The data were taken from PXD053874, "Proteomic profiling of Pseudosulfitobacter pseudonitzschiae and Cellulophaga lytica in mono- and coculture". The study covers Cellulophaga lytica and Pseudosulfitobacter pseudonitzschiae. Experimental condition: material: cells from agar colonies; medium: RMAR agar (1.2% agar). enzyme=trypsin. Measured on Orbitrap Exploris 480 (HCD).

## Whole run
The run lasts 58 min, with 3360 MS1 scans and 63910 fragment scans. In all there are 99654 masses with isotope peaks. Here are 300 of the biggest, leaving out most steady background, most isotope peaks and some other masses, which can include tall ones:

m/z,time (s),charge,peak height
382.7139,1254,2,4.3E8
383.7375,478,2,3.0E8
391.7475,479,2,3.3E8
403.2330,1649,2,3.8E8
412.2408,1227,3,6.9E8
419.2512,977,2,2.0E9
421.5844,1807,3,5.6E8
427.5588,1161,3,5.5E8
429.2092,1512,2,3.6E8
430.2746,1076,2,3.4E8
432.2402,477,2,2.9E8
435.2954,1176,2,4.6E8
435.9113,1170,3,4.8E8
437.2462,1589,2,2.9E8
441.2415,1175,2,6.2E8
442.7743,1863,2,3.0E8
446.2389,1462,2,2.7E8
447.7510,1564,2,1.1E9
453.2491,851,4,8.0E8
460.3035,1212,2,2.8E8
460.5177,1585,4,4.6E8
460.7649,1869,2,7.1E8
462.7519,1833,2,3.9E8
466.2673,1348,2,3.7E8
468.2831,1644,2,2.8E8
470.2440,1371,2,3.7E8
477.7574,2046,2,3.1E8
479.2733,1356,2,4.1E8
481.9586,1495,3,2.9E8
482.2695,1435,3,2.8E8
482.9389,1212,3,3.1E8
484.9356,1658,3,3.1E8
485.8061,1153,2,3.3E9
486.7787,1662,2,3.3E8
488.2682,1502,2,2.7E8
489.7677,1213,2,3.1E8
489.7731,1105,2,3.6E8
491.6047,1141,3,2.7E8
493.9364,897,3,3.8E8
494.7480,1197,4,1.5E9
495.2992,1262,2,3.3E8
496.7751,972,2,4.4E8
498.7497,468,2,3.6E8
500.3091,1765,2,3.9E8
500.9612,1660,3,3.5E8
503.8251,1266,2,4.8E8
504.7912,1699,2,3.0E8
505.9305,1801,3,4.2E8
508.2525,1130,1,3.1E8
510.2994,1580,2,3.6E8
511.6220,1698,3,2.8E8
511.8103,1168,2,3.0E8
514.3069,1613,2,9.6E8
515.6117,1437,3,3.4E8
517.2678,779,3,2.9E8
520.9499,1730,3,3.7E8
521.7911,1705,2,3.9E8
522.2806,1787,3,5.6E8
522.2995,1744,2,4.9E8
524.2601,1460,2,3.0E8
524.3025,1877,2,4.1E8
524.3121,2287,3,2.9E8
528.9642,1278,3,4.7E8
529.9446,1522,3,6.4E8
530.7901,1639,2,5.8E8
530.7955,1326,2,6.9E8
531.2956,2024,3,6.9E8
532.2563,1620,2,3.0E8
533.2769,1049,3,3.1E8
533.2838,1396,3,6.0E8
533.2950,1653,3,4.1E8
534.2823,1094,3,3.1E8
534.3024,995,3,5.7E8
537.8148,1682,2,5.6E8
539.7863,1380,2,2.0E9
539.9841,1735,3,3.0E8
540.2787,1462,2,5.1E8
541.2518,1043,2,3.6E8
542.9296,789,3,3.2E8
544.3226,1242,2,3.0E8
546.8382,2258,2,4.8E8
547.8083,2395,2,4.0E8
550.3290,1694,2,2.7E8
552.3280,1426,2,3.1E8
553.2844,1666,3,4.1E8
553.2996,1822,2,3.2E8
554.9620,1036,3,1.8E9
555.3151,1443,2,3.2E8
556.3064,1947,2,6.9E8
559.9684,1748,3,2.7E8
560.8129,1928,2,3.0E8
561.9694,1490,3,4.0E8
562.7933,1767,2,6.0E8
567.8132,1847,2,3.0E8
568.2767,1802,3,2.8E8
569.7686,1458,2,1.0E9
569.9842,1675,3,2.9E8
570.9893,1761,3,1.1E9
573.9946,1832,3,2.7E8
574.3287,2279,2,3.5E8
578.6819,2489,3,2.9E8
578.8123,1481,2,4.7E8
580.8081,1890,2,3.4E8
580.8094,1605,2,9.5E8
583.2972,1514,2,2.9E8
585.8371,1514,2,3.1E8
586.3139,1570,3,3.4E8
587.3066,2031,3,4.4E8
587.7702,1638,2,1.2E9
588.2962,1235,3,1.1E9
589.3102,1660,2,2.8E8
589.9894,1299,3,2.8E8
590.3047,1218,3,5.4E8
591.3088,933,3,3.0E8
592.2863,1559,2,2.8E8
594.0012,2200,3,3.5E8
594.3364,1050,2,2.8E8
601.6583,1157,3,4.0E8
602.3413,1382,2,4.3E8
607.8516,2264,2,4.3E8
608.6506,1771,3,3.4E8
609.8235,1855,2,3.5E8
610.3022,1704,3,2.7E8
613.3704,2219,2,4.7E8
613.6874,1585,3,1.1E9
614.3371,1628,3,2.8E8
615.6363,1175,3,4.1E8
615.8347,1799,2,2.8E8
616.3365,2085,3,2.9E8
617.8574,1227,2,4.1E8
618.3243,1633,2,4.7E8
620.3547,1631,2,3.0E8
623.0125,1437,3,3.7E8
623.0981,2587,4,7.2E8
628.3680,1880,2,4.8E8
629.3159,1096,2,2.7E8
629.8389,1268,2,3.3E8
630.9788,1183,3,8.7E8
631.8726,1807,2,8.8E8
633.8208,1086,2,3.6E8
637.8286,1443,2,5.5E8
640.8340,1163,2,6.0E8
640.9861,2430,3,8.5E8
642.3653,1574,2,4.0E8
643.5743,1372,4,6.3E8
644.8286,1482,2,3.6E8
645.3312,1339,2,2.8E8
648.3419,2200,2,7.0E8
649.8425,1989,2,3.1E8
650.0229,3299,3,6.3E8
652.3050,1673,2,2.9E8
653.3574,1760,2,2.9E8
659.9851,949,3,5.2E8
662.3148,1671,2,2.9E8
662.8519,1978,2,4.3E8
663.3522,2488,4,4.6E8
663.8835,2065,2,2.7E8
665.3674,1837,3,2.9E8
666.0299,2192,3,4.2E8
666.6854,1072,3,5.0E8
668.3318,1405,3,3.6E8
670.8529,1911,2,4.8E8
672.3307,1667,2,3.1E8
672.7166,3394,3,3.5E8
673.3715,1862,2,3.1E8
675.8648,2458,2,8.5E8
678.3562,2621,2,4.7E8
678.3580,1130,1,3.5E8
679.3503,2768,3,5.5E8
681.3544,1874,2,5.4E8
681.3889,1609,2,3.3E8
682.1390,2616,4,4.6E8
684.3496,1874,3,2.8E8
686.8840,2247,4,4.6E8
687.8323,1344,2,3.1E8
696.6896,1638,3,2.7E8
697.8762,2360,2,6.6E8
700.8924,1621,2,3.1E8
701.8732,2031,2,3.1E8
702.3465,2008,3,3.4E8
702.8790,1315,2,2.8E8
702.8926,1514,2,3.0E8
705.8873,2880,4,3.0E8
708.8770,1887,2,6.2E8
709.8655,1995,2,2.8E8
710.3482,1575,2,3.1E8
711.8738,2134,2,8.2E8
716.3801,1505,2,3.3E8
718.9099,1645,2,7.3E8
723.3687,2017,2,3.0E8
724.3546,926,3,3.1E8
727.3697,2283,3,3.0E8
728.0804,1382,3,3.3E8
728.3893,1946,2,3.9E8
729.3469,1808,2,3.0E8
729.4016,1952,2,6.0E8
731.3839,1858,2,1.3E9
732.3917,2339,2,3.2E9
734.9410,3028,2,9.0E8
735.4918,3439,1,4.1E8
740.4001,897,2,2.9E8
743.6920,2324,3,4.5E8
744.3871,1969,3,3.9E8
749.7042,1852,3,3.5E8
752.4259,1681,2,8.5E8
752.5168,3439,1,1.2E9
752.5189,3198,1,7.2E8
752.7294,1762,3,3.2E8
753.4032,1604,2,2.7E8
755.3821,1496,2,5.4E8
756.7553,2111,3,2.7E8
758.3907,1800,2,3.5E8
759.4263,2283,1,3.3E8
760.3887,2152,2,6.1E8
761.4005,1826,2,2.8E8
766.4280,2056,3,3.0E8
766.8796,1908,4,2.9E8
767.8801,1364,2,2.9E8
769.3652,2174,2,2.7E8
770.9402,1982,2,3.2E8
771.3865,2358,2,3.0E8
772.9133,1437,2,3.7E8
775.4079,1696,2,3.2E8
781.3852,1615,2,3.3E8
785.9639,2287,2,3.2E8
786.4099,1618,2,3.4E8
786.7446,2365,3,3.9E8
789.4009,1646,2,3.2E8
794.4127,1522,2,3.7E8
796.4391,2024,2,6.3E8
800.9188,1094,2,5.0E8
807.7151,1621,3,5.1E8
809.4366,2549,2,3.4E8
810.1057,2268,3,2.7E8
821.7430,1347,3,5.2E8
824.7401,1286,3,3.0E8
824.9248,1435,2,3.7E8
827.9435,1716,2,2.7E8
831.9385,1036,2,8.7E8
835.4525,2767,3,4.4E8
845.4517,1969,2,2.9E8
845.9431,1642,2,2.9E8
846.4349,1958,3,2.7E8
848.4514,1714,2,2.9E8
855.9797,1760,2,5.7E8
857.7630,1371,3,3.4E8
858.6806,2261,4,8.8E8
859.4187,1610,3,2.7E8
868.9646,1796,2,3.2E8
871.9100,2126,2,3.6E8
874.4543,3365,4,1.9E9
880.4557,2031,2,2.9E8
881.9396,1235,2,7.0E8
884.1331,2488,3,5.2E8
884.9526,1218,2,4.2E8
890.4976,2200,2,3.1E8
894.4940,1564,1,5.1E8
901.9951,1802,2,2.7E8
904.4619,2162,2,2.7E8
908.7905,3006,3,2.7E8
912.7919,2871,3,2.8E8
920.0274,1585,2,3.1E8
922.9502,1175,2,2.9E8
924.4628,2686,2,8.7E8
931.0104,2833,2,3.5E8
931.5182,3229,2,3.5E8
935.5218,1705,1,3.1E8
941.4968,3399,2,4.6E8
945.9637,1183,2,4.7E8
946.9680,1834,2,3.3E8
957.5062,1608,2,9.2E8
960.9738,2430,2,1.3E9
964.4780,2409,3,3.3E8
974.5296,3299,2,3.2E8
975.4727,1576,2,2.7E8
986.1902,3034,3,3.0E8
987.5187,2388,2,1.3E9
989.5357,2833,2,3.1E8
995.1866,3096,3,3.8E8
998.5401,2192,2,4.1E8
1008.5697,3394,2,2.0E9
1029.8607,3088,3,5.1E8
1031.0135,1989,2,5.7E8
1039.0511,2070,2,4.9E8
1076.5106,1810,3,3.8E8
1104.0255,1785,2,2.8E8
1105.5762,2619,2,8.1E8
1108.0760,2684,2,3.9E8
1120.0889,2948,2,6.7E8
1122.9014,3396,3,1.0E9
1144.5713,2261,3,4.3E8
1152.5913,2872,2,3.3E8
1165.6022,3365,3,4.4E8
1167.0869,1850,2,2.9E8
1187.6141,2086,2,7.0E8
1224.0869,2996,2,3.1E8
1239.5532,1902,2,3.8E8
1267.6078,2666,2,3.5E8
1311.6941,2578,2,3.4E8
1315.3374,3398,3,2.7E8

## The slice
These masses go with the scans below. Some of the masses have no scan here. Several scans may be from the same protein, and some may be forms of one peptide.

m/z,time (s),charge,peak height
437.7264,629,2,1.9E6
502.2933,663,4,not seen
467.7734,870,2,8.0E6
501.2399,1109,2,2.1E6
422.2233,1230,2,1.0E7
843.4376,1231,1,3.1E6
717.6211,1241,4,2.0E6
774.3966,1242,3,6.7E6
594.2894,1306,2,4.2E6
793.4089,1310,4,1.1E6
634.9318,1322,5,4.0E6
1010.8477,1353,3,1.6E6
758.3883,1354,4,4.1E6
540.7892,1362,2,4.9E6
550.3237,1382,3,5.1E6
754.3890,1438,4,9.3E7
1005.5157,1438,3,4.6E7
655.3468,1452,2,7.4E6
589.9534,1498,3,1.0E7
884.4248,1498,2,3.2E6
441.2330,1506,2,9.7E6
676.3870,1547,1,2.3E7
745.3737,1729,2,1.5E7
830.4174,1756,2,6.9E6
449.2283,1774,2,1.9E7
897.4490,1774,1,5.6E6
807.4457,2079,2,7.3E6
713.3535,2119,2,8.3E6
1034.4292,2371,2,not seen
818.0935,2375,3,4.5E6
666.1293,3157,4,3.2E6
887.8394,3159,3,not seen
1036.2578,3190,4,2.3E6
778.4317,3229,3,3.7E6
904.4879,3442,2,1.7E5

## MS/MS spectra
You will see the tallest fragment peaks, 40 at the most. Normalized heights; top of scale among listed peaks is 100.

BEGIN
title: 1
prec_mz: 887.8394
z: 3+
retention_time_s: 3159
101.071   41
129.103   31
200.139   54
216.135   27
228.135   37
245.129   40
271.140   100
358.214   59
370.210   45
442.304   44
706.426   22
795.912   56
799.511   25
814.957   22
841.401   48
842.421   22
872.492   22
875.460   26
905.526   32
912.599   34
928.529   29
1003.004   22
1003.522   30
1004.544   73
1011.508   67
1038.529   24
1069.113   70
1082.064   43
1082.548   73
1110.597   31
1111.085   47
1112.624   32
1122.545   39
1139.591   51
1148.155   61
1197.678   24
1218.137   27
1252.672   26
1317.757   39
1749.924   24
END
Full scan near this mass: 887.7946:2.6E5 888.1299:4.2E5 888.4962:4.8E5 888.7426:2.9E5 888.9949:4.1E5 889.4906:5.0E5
Putative peptide: SKLLPFILPELSALQGIEEIEGHK
Probability correct: 0.90
What each peak is:
y9: 1011.508
int LPF: 358.214
y10: 1139.591
y7: 841.401
int ALQG: 370.210
b4: 442.304
immonium Q: 101.071
y10-NH3: 1122.545
b8: 912.599
y1-H2O: 129.103
y20^2+: 1110.597
b2: 216.135
y16^2+: 875.460
y11: 1252.672
b7: 799.511
y16: 1749.924

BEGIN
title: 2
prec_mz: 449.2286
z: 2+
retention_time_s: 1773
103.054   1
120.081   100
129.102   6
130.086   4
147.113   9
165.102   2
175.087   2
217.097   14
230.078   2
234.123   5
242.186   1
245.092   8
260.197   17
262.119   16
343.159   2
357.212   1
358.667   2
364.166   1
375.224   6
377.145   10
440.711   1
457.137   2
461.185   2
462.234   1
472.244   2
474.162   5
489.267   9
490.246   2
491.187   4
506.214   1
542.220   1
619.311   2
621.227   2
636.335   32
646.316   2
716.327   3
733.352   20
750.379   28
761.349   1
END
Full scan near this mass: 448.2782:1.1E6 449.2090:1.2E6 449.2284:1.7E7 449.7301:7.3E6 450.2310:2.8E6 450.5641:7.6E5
Putative peptide: NFGTAM(+15.99)LK
Probability correct: 0.90
What each peak is:
immonium F: 120.081
y6: 636.335
y2: 260.197
b2: 262.119
y1: 147.113
b2-NH3: 245.092
y1-H2O: 129.102
a2: 234.123
y1-NH3: 130.086
b6-NH3: 621.227
y6-NH3: 619.311
y2-H2O: 242.186
prec-NH3^2+: 440.711

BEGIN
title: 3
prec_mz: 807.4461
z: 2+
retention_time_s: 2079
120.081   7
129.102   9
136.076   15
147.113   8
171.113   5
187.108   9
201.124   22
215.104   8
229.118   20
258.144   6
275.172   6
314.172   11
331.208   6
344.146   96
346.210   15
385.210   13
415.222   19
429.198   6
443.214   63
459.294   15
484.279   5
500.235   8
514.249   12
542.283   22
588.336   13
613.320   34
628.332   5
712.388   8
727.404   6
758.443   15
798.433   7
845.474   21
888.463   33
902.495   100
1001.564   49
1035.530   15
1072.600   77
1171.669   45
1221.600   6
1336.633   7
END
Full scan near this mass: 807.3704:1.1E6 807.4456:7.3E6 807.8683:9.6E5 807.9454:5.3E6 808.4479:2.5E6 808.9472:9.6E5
Putative peptide: DIDVVAVGSGIELAQK
Probability correct: 0.99
What each peak is:
y9: 902.495
b3: 344.146
y11: 1072.600
b4: 443.214
y10: 1001.564
y12: 1171.669
b6: 613.320
b5: 542.283
a2: 201.124
y8: 845.474
b2: 229.118
a4: 415.222
y7: 758.443
y4: 459.294
y3: 346.210
y5: 588.336
int DVVA: 385.210
int DVV: 314.172
int DV-CO: 187.108
y1-H2O: 129.102
int DV: 215.104
b7: 712.388
y1: 147.113
prec-H2O^2+: 798.433
y2: 275.172
y2-NH3: 258.144
int VA: 171.113
Probable second peptide in the scan: YNDGEFPTMLDGVR/2 at m/z 807.37, with y3 331.208, y8 888.463, y9 1035.530, y11 1221.600

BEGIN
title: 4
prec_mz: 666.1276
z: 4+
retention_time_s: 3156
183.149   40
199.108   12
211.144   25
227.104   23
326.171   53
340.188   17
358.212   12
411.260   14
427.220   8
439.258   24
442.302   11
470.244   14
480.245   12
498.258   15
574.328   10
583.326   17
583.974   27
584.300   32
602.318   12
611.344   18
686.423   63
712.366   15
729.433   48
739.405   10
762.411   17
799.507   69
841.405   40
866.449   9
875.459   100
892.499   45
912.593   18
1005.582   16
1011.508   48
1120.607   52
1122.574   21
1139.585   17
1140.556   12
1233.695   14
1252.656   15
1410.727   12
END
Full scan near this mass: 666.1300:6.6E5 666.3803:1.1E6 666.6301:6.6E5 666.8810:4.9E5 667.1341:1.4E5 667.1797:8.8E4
The same neutral mass as scan 1, in a different charge state and at about the same time. Recurring here: that scan's b4, b7, b8, y7, y9, y10, y11 and y16^2+.
Putative peptide: SKLLPFILPELSALQGIEEIEGHK
Probability correct: 0.99
What each peak is:
y16^2+: 875.459
b7: 799.507
b6: 686.423
y9: 1011.508
y7: 841.405
int LP-CO: 183.149
y16^3+: 583.974
int LP: 211.144
int PE: 227.104
int PELSAL: 611.344
b8: 912.593
int LPE: 340.188
y14^2+: 762.411
y5: 583.326
y10: 1139.585
int PELSA: 498.258
y6: 712.366
y11: 1252.656
y4: 470.244
y13: 1410.727
int LPF: 358.212
b2-NH3: 199.108
b4: 442.302
y16-H2O^2+: 866.449
int PELS: 427.220

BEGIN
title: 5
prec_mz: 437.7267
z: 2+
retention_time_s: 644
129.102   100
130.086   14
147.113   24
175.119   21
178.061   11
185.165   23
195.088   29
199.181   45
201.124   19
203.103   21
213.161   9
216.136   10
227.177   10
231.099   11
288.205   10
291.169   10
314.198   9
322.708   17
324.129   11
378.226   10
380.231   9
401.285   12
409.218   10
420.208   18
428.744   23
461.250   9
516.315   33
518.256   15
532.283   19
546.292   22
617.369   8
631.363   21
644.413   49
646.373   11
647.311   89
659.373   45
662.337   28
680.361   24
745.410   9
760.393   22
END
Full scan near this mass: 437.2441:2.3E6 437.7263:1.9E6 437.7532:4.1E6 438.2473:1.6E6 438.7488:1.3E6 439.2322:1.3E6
Putative peptide: GHEFIGSK
Probability correct: 0.90
What each peak is:
y1-H2O: 129.102
b2: 195.088
y6: 680.361
y1: 147.113
y1-NH3: 130.086
b3: 324.129
y3: 291.169
y7^2+: 409.218
y2-H2O: 216.136
Probable second peptide in the scan: IIDATANR/2 at m/z 437.24, with y1 175.119, b2 227.177, y4 461.250, y5 532.283, y6 647.311, y7 760.393

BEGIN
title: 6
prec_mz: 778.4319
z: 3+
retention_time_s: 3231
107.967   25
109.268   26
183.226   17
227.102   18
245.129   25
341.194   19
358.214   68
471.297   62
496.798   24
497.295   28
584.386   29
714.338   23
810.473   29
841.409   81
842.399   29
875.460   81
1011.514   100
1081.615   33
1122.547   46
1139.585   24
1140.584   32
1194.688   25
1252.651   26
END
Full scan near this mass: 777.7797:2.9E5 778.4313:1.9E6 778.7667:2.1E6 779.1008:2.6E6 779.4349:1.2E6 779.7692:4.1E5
Relative to scan 4, this peptide measures about 328.21 Da lighter. Recurring here: scan 4's y7, y9, y10, y11 and y16^2+. Moved by the same mass: that scan's b6 to 358.214 (b3 here), b7 to 471.297 (b4 here), b8 to 584.386 (b5 here).
Putative peptide: LPFILPELSALQGIEEIEGHK
Probability correct: 0.90
What each peak is:
y9: 1011.514
y16^2+: 875.460
y7: 841.409
b3: 358.214
b4: 471.297
y10-NH3: 1122.547
b10: 1081.615
y10 isotope: 1140.584
b5: 584.386
b7: 810.473
y11: 1252.651
int PF: 245.129
y10: 1139.585
y3: 341.194
int PE: 227.102

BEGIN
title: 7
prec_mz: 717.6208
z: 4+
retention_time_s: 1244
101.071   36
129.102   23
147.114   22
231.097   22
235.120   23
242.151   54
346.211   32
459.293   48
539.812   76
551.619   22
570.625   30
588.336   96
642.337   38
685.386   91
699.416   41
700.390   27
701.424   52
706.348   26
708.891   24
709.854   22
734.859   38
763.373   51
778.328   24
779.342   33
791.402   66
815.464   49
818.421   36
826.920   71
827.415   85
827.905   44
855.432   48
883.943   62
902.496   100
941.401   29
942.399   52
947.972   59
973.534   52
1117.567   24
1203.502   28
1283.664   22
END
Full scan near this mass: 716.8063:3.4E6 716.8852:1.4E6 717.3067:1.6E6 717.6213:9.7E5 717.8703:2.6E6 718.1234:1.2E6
Putative peptide: IQPHAQVMIHQPSGGAGGQASNIEIQAK
Probability correct: 0.99
What each peak is:
y8: 902.496
y5: 588.336
b16^2+ isotope: 827.415
b16^2+: 826.920
b15^2+: 791.402
b18^2+: 883.943
b19^2+: 947.972
b2: 242.151
y6: 701.424
y9: 973.534
y7: 815.464
b17^2+: 855.432
y4: 459.293
b11^2+: 642.337
immonium Q: 101.071
y3: 346.211
b17^3+: 570.625
int PH: 235.120
y1-H2O: 129.102
b11: 1283.664
y1: 147.114
b16^3+: 551.619

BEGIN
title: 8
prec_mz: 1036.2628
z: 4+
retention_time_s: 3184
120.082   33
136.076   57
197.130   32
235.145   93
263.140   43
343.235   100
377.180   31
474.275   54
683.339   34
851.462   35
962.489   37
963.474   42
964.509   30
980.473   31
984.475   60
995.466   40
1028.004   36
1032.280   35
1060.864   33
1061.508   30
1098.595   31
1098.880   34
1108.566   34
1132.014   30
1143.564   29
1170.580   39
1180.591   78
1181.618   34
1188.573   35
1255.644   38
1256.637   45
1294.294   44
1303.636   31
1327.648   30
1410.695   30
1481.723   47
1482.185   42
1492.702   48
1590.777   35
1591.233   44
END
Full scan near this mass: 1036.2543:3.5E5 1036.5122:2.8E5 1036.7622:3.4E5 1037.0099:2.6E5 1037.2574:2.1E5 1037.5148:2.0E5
Putative peptide: none found

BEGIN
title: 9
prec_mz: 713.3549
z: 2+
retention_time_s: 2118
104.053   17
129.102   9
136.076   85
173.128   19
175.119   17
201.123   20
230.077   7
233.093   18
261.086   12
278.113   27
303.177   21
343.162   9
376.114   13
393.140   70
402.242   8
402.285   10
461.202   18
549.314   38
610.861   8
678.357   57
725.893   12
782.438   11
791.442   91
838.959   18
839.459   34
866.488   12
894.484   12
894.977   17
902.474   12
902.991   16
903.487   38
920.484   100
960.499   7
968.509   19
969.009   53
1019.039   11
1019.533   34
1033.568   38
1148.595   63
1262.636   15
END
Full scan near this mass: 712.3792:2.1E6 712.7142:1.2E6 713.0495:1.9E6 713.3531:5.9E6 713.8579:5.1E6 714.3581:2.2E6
Putative peptide: YNDLELEFVGAR
Probability correct: 0.99
What each peak is:
y8: 920.484
y7: 791.442
immonium Y: 136.076
b3: 393.140
y10: 1148.595
y6: 678.357
y5: 549.314
y9: 1033.568
b2: 278.113
y3: 303.177
y1: 175.119
y11: 1262.636
b3-NH3: 376.114
b2-NH3: 261.086
y8-H2O: 902.474
int NDL: 343.162
y4: 402.242
int ND: 230.077

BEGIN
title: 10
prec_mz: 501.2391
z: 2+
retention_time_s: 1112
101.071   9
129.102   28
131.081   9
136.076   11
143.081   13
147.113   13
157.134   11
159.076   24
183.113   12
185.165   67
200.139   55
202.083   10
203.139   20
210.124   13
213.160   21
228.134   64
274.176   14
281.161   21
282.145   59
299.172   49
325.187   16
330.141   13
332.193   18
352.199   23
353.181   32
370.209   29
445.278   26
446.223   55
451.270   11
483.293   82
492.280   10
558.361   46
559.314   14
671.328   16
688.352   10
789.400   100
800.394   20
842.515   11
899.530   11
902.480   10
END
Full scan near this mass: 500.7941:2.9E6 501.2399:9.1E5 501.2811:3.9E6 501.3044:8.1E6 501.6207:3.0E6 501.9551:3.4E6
Putative peptide: SNEGYLYR
Probability correct: 0.90
What each peak is:
y6: 800.394
immonium Y: 136.076
y3: 451.270
b2: 202.083
Probable second peptide in the scan: VITELPSDK/2 at m/z 501.28, with y1 147.113, b2 213.160, y4 446.223, y6 688.352, y7 789.400, y8 902.480

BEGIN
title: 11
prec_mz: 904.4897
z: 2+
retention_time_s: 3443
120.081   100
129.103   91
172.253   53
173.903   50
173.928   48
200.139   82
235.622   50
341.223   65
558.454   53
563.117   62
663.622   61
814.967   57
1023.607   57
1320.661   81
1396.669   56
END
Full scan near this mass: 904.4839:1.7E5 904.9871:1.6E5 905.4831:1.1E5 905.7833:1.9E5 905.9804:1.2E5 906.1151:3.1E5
Putative peptide: AIRFATQLQFNIEEK
Probability correct: 0.25
What each peak is:
immonium F: 120.081
y1-H2O: 129.103
y11: 1320.661
b3: 341.223

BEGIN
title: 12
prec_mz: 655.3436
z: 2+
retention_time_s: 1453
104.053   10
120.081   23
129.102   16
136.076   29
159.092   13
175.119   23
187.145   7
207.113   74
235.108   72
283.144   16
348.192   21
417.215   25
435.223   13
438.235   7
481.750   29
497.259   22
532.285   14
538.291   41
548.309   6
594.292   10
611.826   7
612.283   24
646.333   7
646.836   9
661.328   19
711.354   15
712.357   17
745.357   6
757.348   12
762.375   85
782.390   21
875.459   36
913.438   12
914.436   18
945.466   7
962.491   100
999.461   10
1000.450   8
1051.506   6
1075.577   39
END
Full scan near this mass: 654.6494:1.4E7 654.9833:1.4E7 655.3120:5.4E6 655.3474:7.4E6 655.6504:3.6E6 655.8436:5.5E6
Putative peptide: SFLSITENKDR
Probability correct: 0.99
What each peak is:
y8: 962.491
y6: 762.375
a2: 207.113
b2: 235.108
y9^2+: 538.291
y9: 1075.577
y7: 875.459
y8^2+: 481.750
b4-H2O: 417.215
immonium F: 120.081
y1: 175.119
b3: 348.192
y5: 661.328
y4: 532.285
b4: 435.223
prec-H2O^2+ isotope: 646.836
y7^2+: 438.235
y10^2+: 611.826
y8-NH3: 945.466
prec-H2O^2+: 646.333
b5: 548.309

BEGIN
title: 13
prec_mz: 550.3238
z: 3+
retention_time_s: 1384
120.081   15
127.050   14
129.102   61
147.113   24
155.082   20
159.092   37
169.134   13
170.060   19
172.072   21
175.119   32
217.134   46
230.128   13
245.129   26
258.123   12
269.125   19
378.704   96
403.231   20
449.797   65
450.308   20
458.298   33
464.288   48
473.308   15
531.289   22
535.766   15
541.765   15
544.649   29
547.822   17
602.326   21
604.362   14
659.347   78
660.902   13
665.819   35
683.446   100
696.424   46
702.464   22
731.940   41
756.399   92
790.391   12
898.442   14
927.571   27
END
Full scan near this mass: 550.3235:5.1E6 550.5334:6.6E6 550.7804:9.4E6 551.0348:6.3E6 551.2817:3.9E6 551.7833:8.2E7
Putative peptide: WAALLHDIGKAPTKK
Probability correct: 0.99
What each peak is:
y1-H2O: 129.102
y13^2+: 696.424
y14^2+: 731.940
immonium W: 159.092
prec-NH3^3+: 544.649
y1: 147.113
y10^2+: 547.822
y4: 473.308
y11^2+: 604.362
a2: 230.128
y12^2+: 660.902
b2: 258.123

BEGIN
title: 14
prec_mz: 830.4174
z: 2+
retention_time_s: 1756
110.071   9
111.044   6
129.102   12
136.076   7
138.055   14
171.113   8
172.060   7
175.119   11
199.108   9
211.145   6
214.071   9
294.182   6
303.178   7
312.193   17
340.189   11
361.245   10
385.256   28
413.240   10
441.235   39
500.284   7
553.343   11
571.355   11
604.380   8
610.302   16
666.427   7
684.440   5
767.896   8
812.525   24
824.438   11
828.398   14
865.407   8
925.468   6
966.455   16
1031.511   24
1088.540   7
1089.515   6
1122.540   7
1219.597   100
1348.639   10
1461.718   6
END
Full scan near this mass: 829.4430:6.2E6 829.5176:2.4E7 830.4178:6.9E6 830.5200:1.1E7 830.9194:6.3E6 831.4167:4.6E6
Putative peptide: TPLEPGVTYSDDPLR
Probability correct: 0.99
What each peak is:
y11: 1219.597
b4: 441.235
y3: 385.256
b3: 312.193
y8: 966.455
y11^2+: 610.302
int PLE: 340.189
y1: 175.119
y12: 1348.639
a4: 413.240
b2: 199.108
a2: 171.113
y7: 865.407
immonium Y: 136.076
y10: 1122.540
y4: 500.284
b3-H2O: 294.182
y13: 1461.718
int PL: 211.145

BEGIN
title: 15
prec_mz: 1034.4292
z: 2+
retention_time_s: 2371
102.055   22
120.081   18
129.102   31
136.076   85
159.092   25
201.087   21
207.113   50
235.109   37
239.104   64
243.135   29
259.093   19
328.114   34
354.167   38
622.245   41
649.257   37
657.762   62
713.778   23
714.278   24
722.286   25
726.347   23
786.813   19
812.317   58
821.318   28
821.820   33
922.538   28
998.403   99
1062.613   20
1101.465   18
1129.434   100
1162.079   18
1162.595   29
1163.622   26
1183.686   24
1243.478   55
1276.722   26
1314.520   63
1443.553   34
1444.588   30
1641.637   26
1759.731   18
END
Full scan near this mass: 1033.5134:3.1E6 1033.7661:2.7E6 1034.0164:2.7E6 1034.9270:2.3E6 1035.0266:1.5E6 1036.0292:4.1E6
Putative peptide: DFDRDYWMNAEESVAYG
Probability correct: 0.99
What each peak is:
b8: 1129.434
b7: 998.403
immonium Y: 136.076
y2: 239.104
b10: 1314.520
b10^2+: 657.762
b6: 812.317
b9: 1243.478
b9^2+: 622.245
a2: 235.109
b5: 649.257
b11: 1443.553
b13-NH3^2+: 821.820
b13-H2O^2+: 821.318
b13-H2O: 1641.637
b11^2+: 722.286
immonium W: 159.092
b11-NH3^2+ isotope: 714.278
b11-NH3^2+: 713.778
immonium E: 102.055
int AE: 201.087
b12^2+: 786.813
int EE: 259.093
immonium F: 120.081

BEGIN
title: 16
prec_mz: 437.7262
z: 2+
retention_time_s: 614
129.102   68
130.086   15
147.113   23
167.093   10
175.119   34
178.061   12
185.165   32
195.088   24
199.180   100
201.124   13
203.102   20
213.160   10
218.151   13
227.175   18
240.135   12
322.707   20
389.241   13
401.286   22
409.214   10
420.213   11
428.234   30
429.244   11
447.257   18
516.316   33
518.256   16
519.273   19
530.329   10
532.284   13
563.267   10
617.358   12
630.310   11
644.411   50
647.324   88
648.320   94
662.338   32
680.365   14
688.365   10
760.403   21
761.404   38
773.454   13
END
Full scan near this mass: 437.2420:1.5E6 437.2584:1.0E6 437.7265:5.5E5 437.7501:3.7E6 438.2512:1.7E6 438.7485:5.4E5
Same precursor as scan 5. The peaks in common include that scan's b2, y1, y6 and y7^2+.
Putative peptide: GHEFIGSK
Probability correct: 0.90
What each peak is:
y1-H2O: 129.102
y6-H2O: 662.338
b2: 195.088
y1: 147.113
y1-NH3: 130.086
y6: 680.365
y7^2+: 409.214
a2: 167.093

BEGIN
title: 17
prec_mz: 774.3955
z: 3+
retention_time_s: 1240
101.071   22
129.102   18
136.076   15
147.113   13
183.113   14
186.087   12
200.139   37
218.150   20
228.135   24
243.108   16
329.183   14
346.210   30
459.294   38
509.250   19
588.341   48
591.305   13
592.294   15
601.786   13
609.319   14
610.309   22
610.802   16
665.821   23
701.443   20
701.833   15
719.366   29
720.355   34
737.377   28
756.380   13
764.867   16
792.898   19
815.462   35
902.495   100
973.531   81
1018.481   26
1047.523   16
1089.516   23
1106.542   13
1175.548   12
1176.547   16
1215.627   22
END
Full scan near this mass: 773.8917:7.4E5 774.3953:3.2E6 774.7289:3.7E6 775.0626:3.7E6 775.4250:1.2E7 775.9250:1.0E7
Relative to scan 7, the neutral mass is about 546.29 Da lighter. The two peak together, so the shorter may have broken off the longer in the ion source. Recurring here: that scan's y1, y3, y4, y5, y7, y8 and y9. Moved by the same mass, divided by the ion's charge: that scan's b11 to 737.377 (b6 here), b18^2+ to 610.802 (b13^2+ here).
Putative peptide: QVMIHQPSGGAGGQASNIEIQAK
Probability correct: 0.99
What each peak is:
y8: 902.495
y9: 973.531
y5: 588.341
y4: 459.294
a2: 200.139
y7: 815.462
b6-NH3: 720.355
y3: 346.210
b6-H2O: 719.366
b6: 737.377
b10-NH3: 1018.481
b2: 228.135
b14-H2O^2+: 665.821
b11-NH3: 1089.516
a1: 101.071
y12: 1215.627
y2: 218.150
y17^2+: 792.898
b10-H2O^2+: 509.250
y1-H2O: 129.102
y21^2+: 1047.523
b13^2+: 610.802
int GGQ: 243.108
b15-NH3^2+: 701.833
b5-NH3: 592.294
b5: 609.319
y3-NH3: 329.183
b5-H2O: 591.305
b11: 1106.542
y1: 147.113
b13-H2O^2+: 601.786
int GQ: 186.087

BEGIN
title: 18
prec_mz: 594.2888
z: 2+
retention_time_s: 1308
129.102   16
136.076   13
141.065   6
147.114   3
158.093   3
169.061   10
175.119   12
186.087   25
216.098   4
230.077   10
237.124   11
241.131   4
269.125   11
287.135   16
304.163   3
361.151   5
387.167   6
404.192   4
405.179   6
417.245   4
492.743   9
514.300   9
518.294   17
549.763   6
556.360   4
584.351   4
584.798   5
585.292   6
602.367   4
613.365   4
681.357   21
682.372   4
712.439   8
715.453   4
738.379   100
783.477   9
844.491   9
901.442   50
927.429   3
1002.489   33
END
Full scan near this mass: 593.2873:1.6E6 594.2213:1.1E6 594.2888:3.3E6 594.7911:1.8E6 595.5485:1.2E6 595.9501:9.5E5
Putative peptide: ANTYGYTLER
Probability correct: 0.99
What each peak is:
y6: 738.379
y7: 901.442
y8: 1002.489
b2: 186.087
y5: 681.357
y4: 518.294
b3: 287.135
immonium Y: 136.076
y1: 175.119
b3-H2O: 269.125
b2-NH3: 169.061
y8-H2O^2+: 492.743
y9-H2O^2+: 549.763
y3: 417.245
int NT: 216.098
a2: 158.093
y2: 304.163

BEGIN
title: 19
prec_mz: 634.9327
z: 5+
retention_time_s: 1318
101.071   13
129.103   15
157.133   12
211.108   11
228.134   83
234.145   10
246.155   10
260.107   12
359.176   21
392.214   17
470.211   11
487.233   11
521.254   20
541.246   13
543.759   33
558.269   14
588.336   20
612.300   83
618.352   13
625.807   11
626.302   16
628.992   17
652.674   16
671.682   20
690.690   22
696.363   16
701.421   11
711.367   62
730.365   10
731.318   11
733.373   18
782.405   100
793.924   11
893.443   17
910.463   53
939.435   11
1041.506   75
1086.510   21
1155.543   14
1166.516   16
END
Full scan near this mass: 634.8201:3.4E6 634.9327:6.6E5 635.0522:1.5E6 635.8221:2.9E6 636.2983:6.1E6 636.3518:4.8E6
Against scan 7, this peptide measures about 303.17 Da heavier. Shared peaks include that scan's y5 and y6. Shifted by that mass, divided by the ion's charge: scan 7's b11^2+ to 793.924 (b13^2+ here), b16^3+ to 652.674 (b18^3+ here), b17^3+ to 671.682 (b19^3+ here).
Putative peptide: RFIQPHAQVMIHQPSGGAGGQASNIEIQAK
Probability correct: 0.90
What each peak is:
b20^3+: 690.690
y5: 588.336
b19^3+: 671.682
b21^3+: 733.373
b17^3+: 628.992
b18^3+: 652.674
y1-H2O: 129.103
immonium Q: 101.071
b13^2+: 793.924
y6: 701.421

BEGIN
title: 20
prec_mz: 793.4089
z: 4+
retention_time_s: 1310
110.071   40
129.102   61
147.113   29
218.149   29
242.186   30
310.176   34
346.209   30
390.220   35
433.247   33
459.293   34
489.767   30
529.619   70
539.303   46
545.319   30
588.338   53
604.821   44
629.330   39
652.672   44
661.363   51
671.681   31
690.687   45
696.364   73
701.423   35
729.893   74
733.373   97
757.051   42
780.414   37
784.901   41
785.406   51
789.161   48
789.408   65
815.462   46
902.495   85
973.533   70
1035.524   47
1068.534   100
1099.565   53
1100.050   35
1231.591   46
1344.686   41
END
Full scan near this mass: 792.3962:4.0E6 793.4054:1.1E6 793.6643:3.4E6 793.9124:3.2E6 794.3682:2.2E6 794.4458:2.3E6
The same neutral mass as scan 19, at another charge and at about the same time. Shared peaks include that scan's b18^3+, b19^3+, b20^3+, b21^3+, y5 and y6.
Putative peptide: RFIQPHAQVMIHQPSGGAGGQASNIEIQAK
Probability correct: 0.90
What each peak is:
b21^3+: 733.373
y8: 902.495
b12^2+: 729.893
y9: 973.533
b13^3+: 529.619
prec-NH3^4+ isotope: 789.408
y1-H2O: 129.102
b21^2+: 1099.565
y5: 588.338
b13-NH3^2+: 785.406
b11^2+: 661.363
prec-NH3^4+: 789.161
b20^2+: 1035.524
b9^2+: 539.303
y7: 815.462
b20^3+: 690.687
b10^2+: 604.821
b18^3+: 652.672
b22^3+: 757.051
immonium H: 110.071
b6^2+: 390.220
y6: 701.423
y4: 459.293
b19^3+: 671.681
b4: 545.319
y3: 346.209
b8^2+: 489.767
y1: 147.113
y2: 218.149

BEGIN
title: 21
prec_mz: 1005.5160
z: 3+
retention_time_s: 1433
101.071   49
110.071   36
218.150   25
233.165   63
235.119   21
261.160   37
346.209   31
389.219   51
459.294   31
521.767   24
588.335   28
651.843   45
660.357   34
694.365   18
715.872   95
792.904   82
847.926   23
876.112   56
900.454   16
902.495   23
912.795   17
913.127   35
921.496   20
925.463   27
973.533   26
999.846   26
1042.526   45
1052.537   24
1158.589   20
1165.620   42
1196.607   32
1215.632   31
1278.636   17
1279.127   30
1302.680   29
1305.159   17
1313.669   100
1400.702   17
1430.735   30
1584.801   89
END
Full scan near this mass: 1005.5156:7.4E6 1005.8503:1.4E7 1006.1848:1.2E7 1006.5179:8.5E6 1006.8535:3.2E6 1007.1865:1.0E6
Against scan 7, the neutral mass is about 147.07 Da heavier. Shared peaks include scan 7's y3, y4, y5, y8 and y9. Moved by the same mass, divided by the ion's charge: scan 7's b2 to 389.219 (b3 here), b11 to 1430.735 (b12 here), b11^2+ to 715.872 (b12^2+ here), b16^2+ to 900.454 (b17^2+ here).
Putative peptide: FIQPHAQVMIHQPSGGAGGQASNIEIQAK
Probability correct: 0.99
What each peak is:
y26^2+: 1313.669
b12^2+: 715.872
y17: 1584.801
y17^2+: 792.904
a2: 233.165
y26^3+: 876.112
b3: 389.219
immonium Q: 101.071
b11^2+: 651.843
b10: 1165.620
b2: 261.160
immonium H: 110.071
y24^2+: 1196.607
y12: 1215.632
y4: 459.294
y3: 346.209
b25^2+ isotope: 1279.127
b12: 1430.735
b11: 1302.680
y5: 588.335
y19^2+: 925.463
y9: 973.533
prec-NH3^3+: 999.846
y2: 218.150
b9: 1052.537
y18-H2O^2+: 847.926
y8: 902.495
int PH: 235.119
b8: 921.496
b6: 694.365
b25^2+: 1278.636
y26-NH3^2+: 1305.159
y15: 1400.702
b17^2+: 900.454

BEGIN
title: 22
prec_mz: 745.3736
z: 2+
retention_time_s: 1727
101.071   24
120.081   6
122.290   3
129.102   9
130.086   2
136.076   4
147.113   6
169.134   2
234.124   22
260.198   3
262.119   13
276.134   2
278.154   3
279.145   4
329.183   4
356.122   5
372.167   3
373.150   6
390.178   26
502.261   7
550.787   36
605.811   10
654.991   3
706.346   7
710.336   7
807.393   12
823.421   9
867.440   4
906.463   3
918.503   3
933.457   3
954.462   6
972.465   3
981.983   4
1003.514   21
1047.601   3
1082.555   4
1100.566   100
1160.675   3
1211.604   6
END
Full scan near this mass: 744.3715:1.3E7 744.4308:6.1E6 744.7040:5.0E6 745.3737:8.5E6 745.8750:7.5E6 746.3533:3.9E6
Putative peptide: NFQPPVTGEEIMK
Probability correct: 0.99
What each peak is:
y10: 1100.566
y10^2+: 550.787
b3: 390.178
immonium Q: 101.071
a2: 234.124
y9: 1003.514
b2: 262.119
y7: 807.393
y11-H2O^2+: 605.811
y1-H2O: 129.102
y9^2+: 502.261
y6: 706.346
immonium F: 120.081
b3-NH3: 373.150
y1: 147.113
y11-NH3: 1211.604
y10-H2O: 1082.555
b3-H2O: 372.167
y8: 906.463
y2: 278.154
int FQ: 276.134
y1-NH3: 130.086

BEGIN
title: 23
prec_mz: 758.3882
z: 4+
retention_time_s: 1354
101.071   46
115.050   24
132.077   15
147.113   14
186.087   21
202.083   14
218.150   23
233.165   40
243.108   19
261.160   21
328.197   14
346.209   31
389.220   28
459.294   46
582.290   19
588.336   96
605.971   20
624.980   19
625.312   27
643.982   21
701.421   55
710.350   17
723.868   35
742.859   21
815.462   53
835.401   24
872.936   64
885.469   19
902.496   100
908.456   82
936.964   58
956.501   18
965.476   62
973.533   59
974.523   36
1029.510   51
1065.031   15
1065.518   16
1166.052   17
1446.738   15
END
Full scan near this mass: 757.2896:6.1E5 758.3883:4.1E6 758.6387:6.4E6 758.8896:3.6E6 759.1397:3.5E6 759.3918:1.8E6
Relative to scan 21, this peptide measures about 16.00 Da heavier. Recurring here: scan 21's b2, b3, y2, y3, y4, y5, y8 and y9. Shifted by that mass, divided by the ion's charge: that scan's b12 to 1446.738, b12^2+ to 723.868, b17^2+ to 908.456.
Putative peptide: FIQPHAQVM(+15.99)IHQPSGGAGGQASNIEIQAK
Probability correct: 0.98
What each peak is:
y8: 902.496
y5: 588.336
b17^2+: 908.456
b16^2+: 872.936
b19^2+: 965.476
y9: 973.533
b18^2+: 936.964
y6: 701.421
y7: 815.462
b20^2+: 1029.510
immonium Q: 101.071
y4: 459.294
a2: 233.165
b12^2+: 723.868
y3: 346.209
b3: 389.220
b18^3+ isotope: 625.312
int GG: 115.050
y2: 218.150
int GQ: 186.087
b2: 261.160
b19^3+: 643.982
b17^3+: 605.971
y8-NH3: 885.469
b16^3+: 582.290
int GGQ: 243.108
b18^3+: 624.980
y9-NH3: 956.501
b21^3+: 710.350
b21^2+: 1065.031
b12: 1446.738
int SN: 202.083
y3-H2O: 328.197
y1: 147.113

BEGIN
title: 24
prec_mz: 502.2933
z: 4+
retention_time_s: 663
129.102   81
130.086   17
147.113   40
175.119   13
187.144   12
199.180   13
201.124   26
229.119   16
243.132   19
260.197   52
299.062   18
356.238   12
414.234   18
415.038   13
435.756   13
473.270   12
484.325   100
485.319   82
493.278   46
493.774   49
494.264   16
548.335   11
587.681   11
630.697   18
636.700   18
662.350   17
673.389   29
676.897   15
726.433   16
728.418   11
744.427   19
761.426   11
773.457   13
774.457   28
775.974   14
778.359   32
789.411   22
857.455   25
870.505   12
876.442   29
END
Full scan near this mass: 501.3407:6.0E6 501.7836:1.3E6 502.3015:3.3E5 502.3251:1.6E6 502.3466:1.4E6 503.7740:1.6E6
Putative peptide: KLEVGLDKVLAEEGAPPLK
Probability correct: 0.35
What each peak is:
y1-H2O: 129.102
y2: 260.197
y1: 147.113
y1-NH3: 130.086
b10^2+: 548.335

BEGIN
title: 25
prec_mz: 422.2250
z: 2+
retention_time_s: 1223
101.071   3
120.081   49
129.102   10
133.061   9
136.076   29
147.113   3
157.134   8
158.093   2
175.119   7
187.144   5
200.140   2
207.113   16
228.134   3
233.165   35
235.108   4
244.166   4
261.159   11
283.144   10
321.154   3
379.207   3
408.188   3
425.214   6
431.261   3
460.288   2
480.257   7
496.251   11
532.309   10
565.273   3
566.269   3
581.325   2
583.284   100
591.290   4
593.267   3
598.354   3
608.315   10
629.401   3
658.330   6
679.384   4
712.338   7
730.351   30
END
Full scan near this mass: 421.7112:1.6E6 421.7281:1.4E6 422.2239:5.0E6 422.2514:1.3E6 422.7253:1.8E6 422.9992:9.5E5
Putative peptide: LFGTFMK
Probability correct: 0.90
What each peak is:
y5: 583.284
immonium F: 120.081
a2: 233.165
y6: 730.351
b2: 261.159
y5-H2O^2+: 283.144
y1-H2O: 129.102
y6-H2O: 712.338
y3: 425.214
y5-H2O: 565.273
y5-NH3: 566.269
y1: 147.113
y3-NH3: 408.188

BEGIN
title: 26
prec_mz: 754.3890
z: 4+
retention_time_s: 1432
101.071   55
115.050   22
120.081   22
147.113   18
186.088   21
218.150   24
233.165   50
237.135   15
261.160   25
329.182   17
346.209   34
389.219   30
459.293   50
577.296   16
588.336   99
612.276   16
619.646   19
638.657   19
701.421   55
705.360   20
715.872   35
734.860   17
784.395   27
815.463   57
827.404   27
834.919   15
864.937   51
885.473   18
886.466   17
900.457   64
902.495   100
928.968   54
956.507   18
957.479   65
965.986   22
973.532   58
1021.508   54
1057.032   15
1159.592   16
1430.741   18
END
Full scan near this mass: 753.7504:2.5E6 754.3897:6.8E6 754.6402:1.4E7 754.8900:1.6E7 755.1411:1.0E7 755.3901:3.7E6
Same neutral mass as scan 21, in a different charge state and at about the same time. Shared peaks include scan 21's b12^2+, b17^2+, y2, y3, y4, y5, y8 and y9.
Putative peptide: FIQPHAQVMIHQPSGGAGGQASNIEIQAK
Probability correct: 0.99
What each peak is:
y8: 902.495
y5: 588.336
b19^2+: 957.479
b17^2+: 900.457
y9: 973.532
y7: 815.463
y6: 701.421
immonium Q: 101.071
b20^2+: 1021.508
b18^2+: 928.968
b16^2+: 864.937
y4: 459.293
a2: 233.165
b12^2+: 715.872
y3: 346.209
b3: 389.219
y17-NH3^2+: 784.395
b2: 261.160
y2: 218.150
int GG: 115.050
immonium F: 120.081
int GQ: 186.088
b19^3+: 638.657
b18^3+: 619.646
b12: 1430.741
y8-NH3: 885.473
y1: 147.113
y3-NH3: 329.182
b21^2+: 1057.032

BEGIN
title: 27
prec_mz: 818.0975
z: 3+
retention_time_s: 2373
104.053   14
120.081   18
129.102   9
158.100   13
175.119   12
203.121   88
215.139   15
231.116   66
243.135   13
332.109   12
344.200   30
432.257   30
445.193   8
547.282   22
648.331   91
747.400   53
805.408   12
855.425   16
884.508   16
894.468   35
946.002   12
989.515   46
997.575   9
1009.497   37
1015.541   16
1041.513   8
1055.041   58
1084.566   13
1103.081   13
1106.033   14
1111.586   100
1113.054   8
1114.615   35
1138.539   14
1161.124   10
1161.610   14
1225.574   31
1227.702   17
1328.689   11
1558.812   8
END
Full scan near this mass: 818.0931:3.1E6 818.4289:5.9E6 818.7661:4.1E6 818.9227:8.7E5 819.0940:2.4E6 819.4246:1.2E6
Putative peptide: MVLMSSRPIVLSEDFVTDSAVR
Probability correct: 0.90
What each peak is:
y20^2+: 1111.586
y6: 648.331
a2: 203.121
b2: 231.116
y19^2+: 1055.041
y7: 747.400
y18^2+: 989.515
y9: 1009.497
b10: 1114.615
y8: 894.468
y11: 1225.574
y4: 432.257
b3: 344.200
y5: 547.282
immonium F: 120.081
b11: 1227.702
b9: 1015.541
y10: 1138.539
immonium M: 104.053
b7: 805.408
int SED: 332.109
y17^2+: 946.002
y1: 175.119
y21^2+: 1161.124
int LSED: 445.193
b14: 1558.812

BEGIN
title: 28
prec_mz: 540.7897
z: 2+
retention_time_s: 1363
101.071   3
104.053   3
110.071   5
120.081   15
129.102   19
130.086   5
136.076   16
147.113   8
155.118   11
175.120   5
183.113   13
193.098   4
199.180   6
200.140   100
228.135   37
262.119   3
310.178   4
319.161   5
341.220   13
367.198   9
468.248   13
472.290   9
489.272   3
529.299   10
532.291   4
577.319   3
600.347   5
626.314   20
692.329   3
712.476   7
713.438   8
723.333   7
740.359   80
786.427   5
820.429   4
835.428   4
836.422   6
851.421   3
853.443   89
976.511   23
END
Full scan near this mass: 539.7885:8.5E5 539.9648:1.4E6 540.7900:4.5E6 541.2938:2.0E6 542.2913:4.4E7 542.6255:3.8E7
Putative peptide: unassigned

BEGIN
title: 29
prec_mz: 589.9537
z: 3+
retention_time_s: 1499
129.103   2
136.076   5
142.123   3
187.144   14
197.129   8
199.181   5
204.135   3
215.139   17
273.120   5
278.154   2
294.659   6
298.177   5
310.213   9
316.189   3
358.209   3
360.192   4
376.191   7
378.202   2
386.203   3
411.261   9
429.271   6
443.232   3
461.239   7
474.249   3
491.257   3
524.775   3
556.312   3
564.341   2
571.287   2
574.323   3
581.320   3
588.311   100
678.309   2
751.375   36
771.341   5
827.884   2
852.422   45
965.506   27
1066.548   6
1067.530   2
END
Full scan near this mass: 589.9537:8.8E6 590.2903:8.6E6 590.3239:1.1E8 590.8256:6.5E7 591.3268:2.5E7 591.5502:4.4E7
Putative peptide: ILADNC[+71.0371]GQDFDKVMK
Probability correct: 0.90
What each peak is:
y13^2+: 771.341
a2: 199.181
y1-H2O: 129.103
y9: 1067.530
y11^2+: 678.309
y2: 278.154
y14^2+: 827.884
Probable second peptide in the scan: LTLTYPASTGR/2 at m/z 590.32, with b2 215.139, b4 429.271, y5 491.257, y6 588.311, y7 751.375, y8 852.422, y9 965.506

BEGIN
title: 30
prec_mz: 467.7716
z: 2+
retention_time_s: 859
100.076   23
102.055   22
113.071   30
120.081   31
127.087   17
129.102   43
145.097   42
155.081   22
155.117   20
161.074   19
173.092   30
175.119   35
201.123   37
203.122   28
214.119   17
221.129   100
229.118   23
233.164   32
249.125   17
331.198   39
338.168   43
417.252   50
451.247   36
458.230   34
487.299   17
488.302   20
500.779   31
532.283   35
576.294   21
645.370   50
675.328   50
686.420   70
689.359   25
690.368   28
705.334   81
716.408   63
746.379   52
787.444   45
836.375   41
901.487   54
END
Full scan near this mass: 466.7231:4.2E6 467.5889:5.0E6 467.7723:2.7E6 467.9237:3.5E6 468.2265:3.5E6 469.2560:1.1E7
Putative peptide: TFNLKPSK
Probability correct: 0.90
What each peak is:
a2: 221.129
y6: 686.420
y7^2+: 417.252
y1-H2O: 129.102
y3: 331.198
immonium F: 120.081
b2: 249.125
Probable second peptide in the scan: ATEVVNAAIDNKR/3 at m/z 467.59, with b2 173.092, y1 175.119, y4 532.283, y5 645.370, y6 716.408, y7 787.444, y8 901.487

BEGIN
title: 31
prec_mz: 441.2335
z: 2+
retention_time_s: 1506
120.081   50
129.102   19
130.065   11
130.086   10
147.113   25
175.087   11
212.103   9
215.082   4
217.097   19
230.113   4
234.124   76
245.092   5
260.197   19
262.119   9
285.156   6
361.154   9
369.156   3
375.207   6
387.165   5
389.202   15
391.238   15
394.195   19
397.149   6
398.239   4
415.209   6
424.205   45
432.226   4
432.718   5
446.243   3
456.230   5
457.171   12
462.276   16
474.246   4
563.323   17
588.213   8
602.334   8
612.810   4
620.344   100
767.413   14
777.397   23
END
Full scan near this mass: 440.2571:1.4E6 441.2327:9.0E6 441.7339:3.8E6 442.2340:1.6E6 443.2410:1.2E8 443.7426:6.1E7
Relative to scan 2, this peptide measures about 15.99 Da lighter. Shared peaks include that scan's b2, y1 and y2. Moved by the same mass: scan 2's y6 to 620.344.
Putative peptide: NFGTAMLK
Probability correct: 0.99
What each peak is:
y6: 620.344
a2: 234.124
immonium F: 120.081
y1: 147.113
y2: 260.197
y1-H2O: 129.102
y5: 563.323
y4: 462.276
y3: 391.238
y7: 767.413
y1-NH3: 130.086
int GTAM: 361.154
b2: 262.119
int GTA-H2O: 212.103
y6-H2O: 602.334
y7-H2O^2+: 375.207
prec-NH3^2+: 432.718
b2-NH3: 245.092
int GTA: 230.113
prec-H2O^2+: 432.226

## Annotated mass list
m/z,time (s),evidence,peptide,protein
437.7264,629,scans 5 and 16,GHEFIGSK,Polynucleotide adenylyltransferase/metal dependent phosphohydrolase (F0RFV9)
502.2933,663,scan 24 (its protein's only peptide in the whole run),KLEVGLDKVLAEEGAPPLK (only a guess),"Tetratricopeptide repeat protein (A0A9Q2NLT3), if the peptide is right (rests on one peptide)"
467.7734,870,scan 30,TFNLKPSK,Polynucleotide adenylyltransferase/metal dependent phosphohydrolase (F0RFV9)
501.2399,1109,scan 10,SNEGYLYR,Fibronectin type III domain protein (F0RDH3)
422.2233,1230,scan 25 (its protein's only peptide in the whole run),LFGTFMK,Fatty acid hydroxylase (F0RFP7) (rests on one peptide)
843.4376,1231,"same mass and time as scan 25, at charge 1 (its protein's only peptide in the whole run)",LFGTFMK,Fatty acid hydroxylase (F0RFP7) (rests on one peptide)
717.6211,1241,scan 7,IQPHAQVMIHQPSGGAGGQASNIEIQAK,clpP
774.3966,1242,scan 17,QVMIHQPSGGAGGQASNIEIQAK,clpP
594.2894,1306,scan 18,ANTYGYTLER,Fibronectin type III domain protein (F0RDH3)
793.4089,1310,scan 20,RFIQPHAQVMIHQPSGGAGGQASNIEIQAK,clpP
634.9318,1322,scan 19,RFIQPHAQVMIHQPSGGAGGQASNIEIQAK,clpP
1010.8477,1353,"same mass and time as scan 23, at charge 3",FIQPHAQVM(+15.99)IHQPSGGAGGQASNIEIQAK,clpP
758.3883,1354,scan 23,FIQPHAQVM(+15.99)IHQPSGGAGGQASNIEIQAK,clpP
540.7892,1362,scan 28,unlabelled,-
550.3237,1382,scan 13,WAALLHDIGKAPTKK,Polynucleotide adenylyltransferase/metal dependent phosphohydrolase (F0RFV9)
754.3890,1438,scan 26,FIQPHAQVMIHQPSGGAGGQASNIEIQAK,clpP
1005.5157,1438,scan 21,FIQPHAQVMIHQPSGGAGGQASNIEIQAK,clpP
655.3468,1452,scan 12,SFLSITENKDR,Polynucleotide adenylyltransferase/metal dependent phosphohydrolase (F0RFV9)
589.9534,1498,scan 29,ILADNC[+71.0371]GQDFDKVMK,clpP
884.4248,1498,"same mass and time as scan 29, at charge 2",ILADNC[+71.0371]GQDFDKVMK,clpP
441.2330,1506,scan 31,NFGTAMLK,Polynucleotide adenylyltransferase/metal dependent phosphohydrolase (F0RFV9)
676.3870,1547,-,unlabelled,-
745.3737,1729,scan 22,NFQPPVTGEEIMK,Polynucleotide adenylyltransferase/metal dependent phosphohydrolase (F0RFV9)
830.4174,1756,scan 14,TPLEPGVTYSDDPLR,Polynucleotide adenylyltransferase/metal dependent phosphohydrolase (F0RFV9)
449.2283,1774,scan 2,NFGTAM(+15.99)LK,Polynucleotide adenylyltransferase/metal dependent phosphohydrolase (F0RFV9)
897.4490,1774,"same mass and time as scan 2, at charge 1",NFGTAM(+15.99)LK,Polynucleotide adenylyltransferase/metal dependent phosphohydrolase (F0RFV9)
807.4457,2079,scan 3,DIDVVAVGSGIELAQK,Polynucleotide adenylyltransferase/metal dependent phosphohydrolase (F0RFV9)
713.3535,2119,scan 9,YNDLELEFVGAR,Polynucleotide adenylyltransferase/metal dependent phosphohydrolase (F0RFV9)
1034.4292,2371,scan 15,DFDRDYWMNAEESVAYG,clpP
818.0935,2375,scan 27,MVLMSSRPIVLSEDFVTDSAVR,Polynucleotide adenylyltransferase/metal dependent phosphohydrolase (F0RFV9)
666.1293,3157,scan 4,SKLLPFILPELSALQGIEEIEGHK,Polynucleotide adenylyltransferase/metal dependent phosphohydrolase (F0RFV9)
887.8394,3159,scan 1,SKLLPFILPELSALQGIEEIEGHK,Polynucleotide adenylyltransferase/metal dependent phosphohydrolase (F0RFV9)
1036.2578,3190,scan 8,unlabelled,-
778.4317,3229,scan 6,LPFILPELSALQGIEEIEGHK,Polynucleotide adenylyltransferase/metal dependent phosphohydrolase (F0RFV9)
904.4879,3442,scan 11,AIRFATQLQFNIEEK (only a guess),"Polynucleotide adenylyltransferase/metal dependent phosphohydrolase (F0RFV9), if the peptide is right"

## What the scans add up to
- Scans 1, 2, 3, 4, 5, 6, 9, 12, 13, 14, 16, 22, 27, 30 and 31: 12 peptides of Polynucleotide adenylyltransferase/metal dependent phosphohydrolase (Celly_0084, F0RFV9). These scans cover residues 48-63, 79-98, 159-173, 192-202, 234-257, 283-297, 308-315, 338-359 and 413-433 of its 471 residues. Scan 11 may belong here too.
- Scans 7, 15, 17, 19, 20, 21, 23, 26 and 29: 6 peptides of ATP-dependent Clp protease proteolytic subunit (clpP, F0RAN7). These scans cover residues 103-132 and 144-175 of its 182 residues.
- Scans 10 and 18: 2 peptides of Fibronectin type III domain protein (Celly_3098, F0RDH3). These scans cover residues 56-65 and 169-176 of its 692 residues.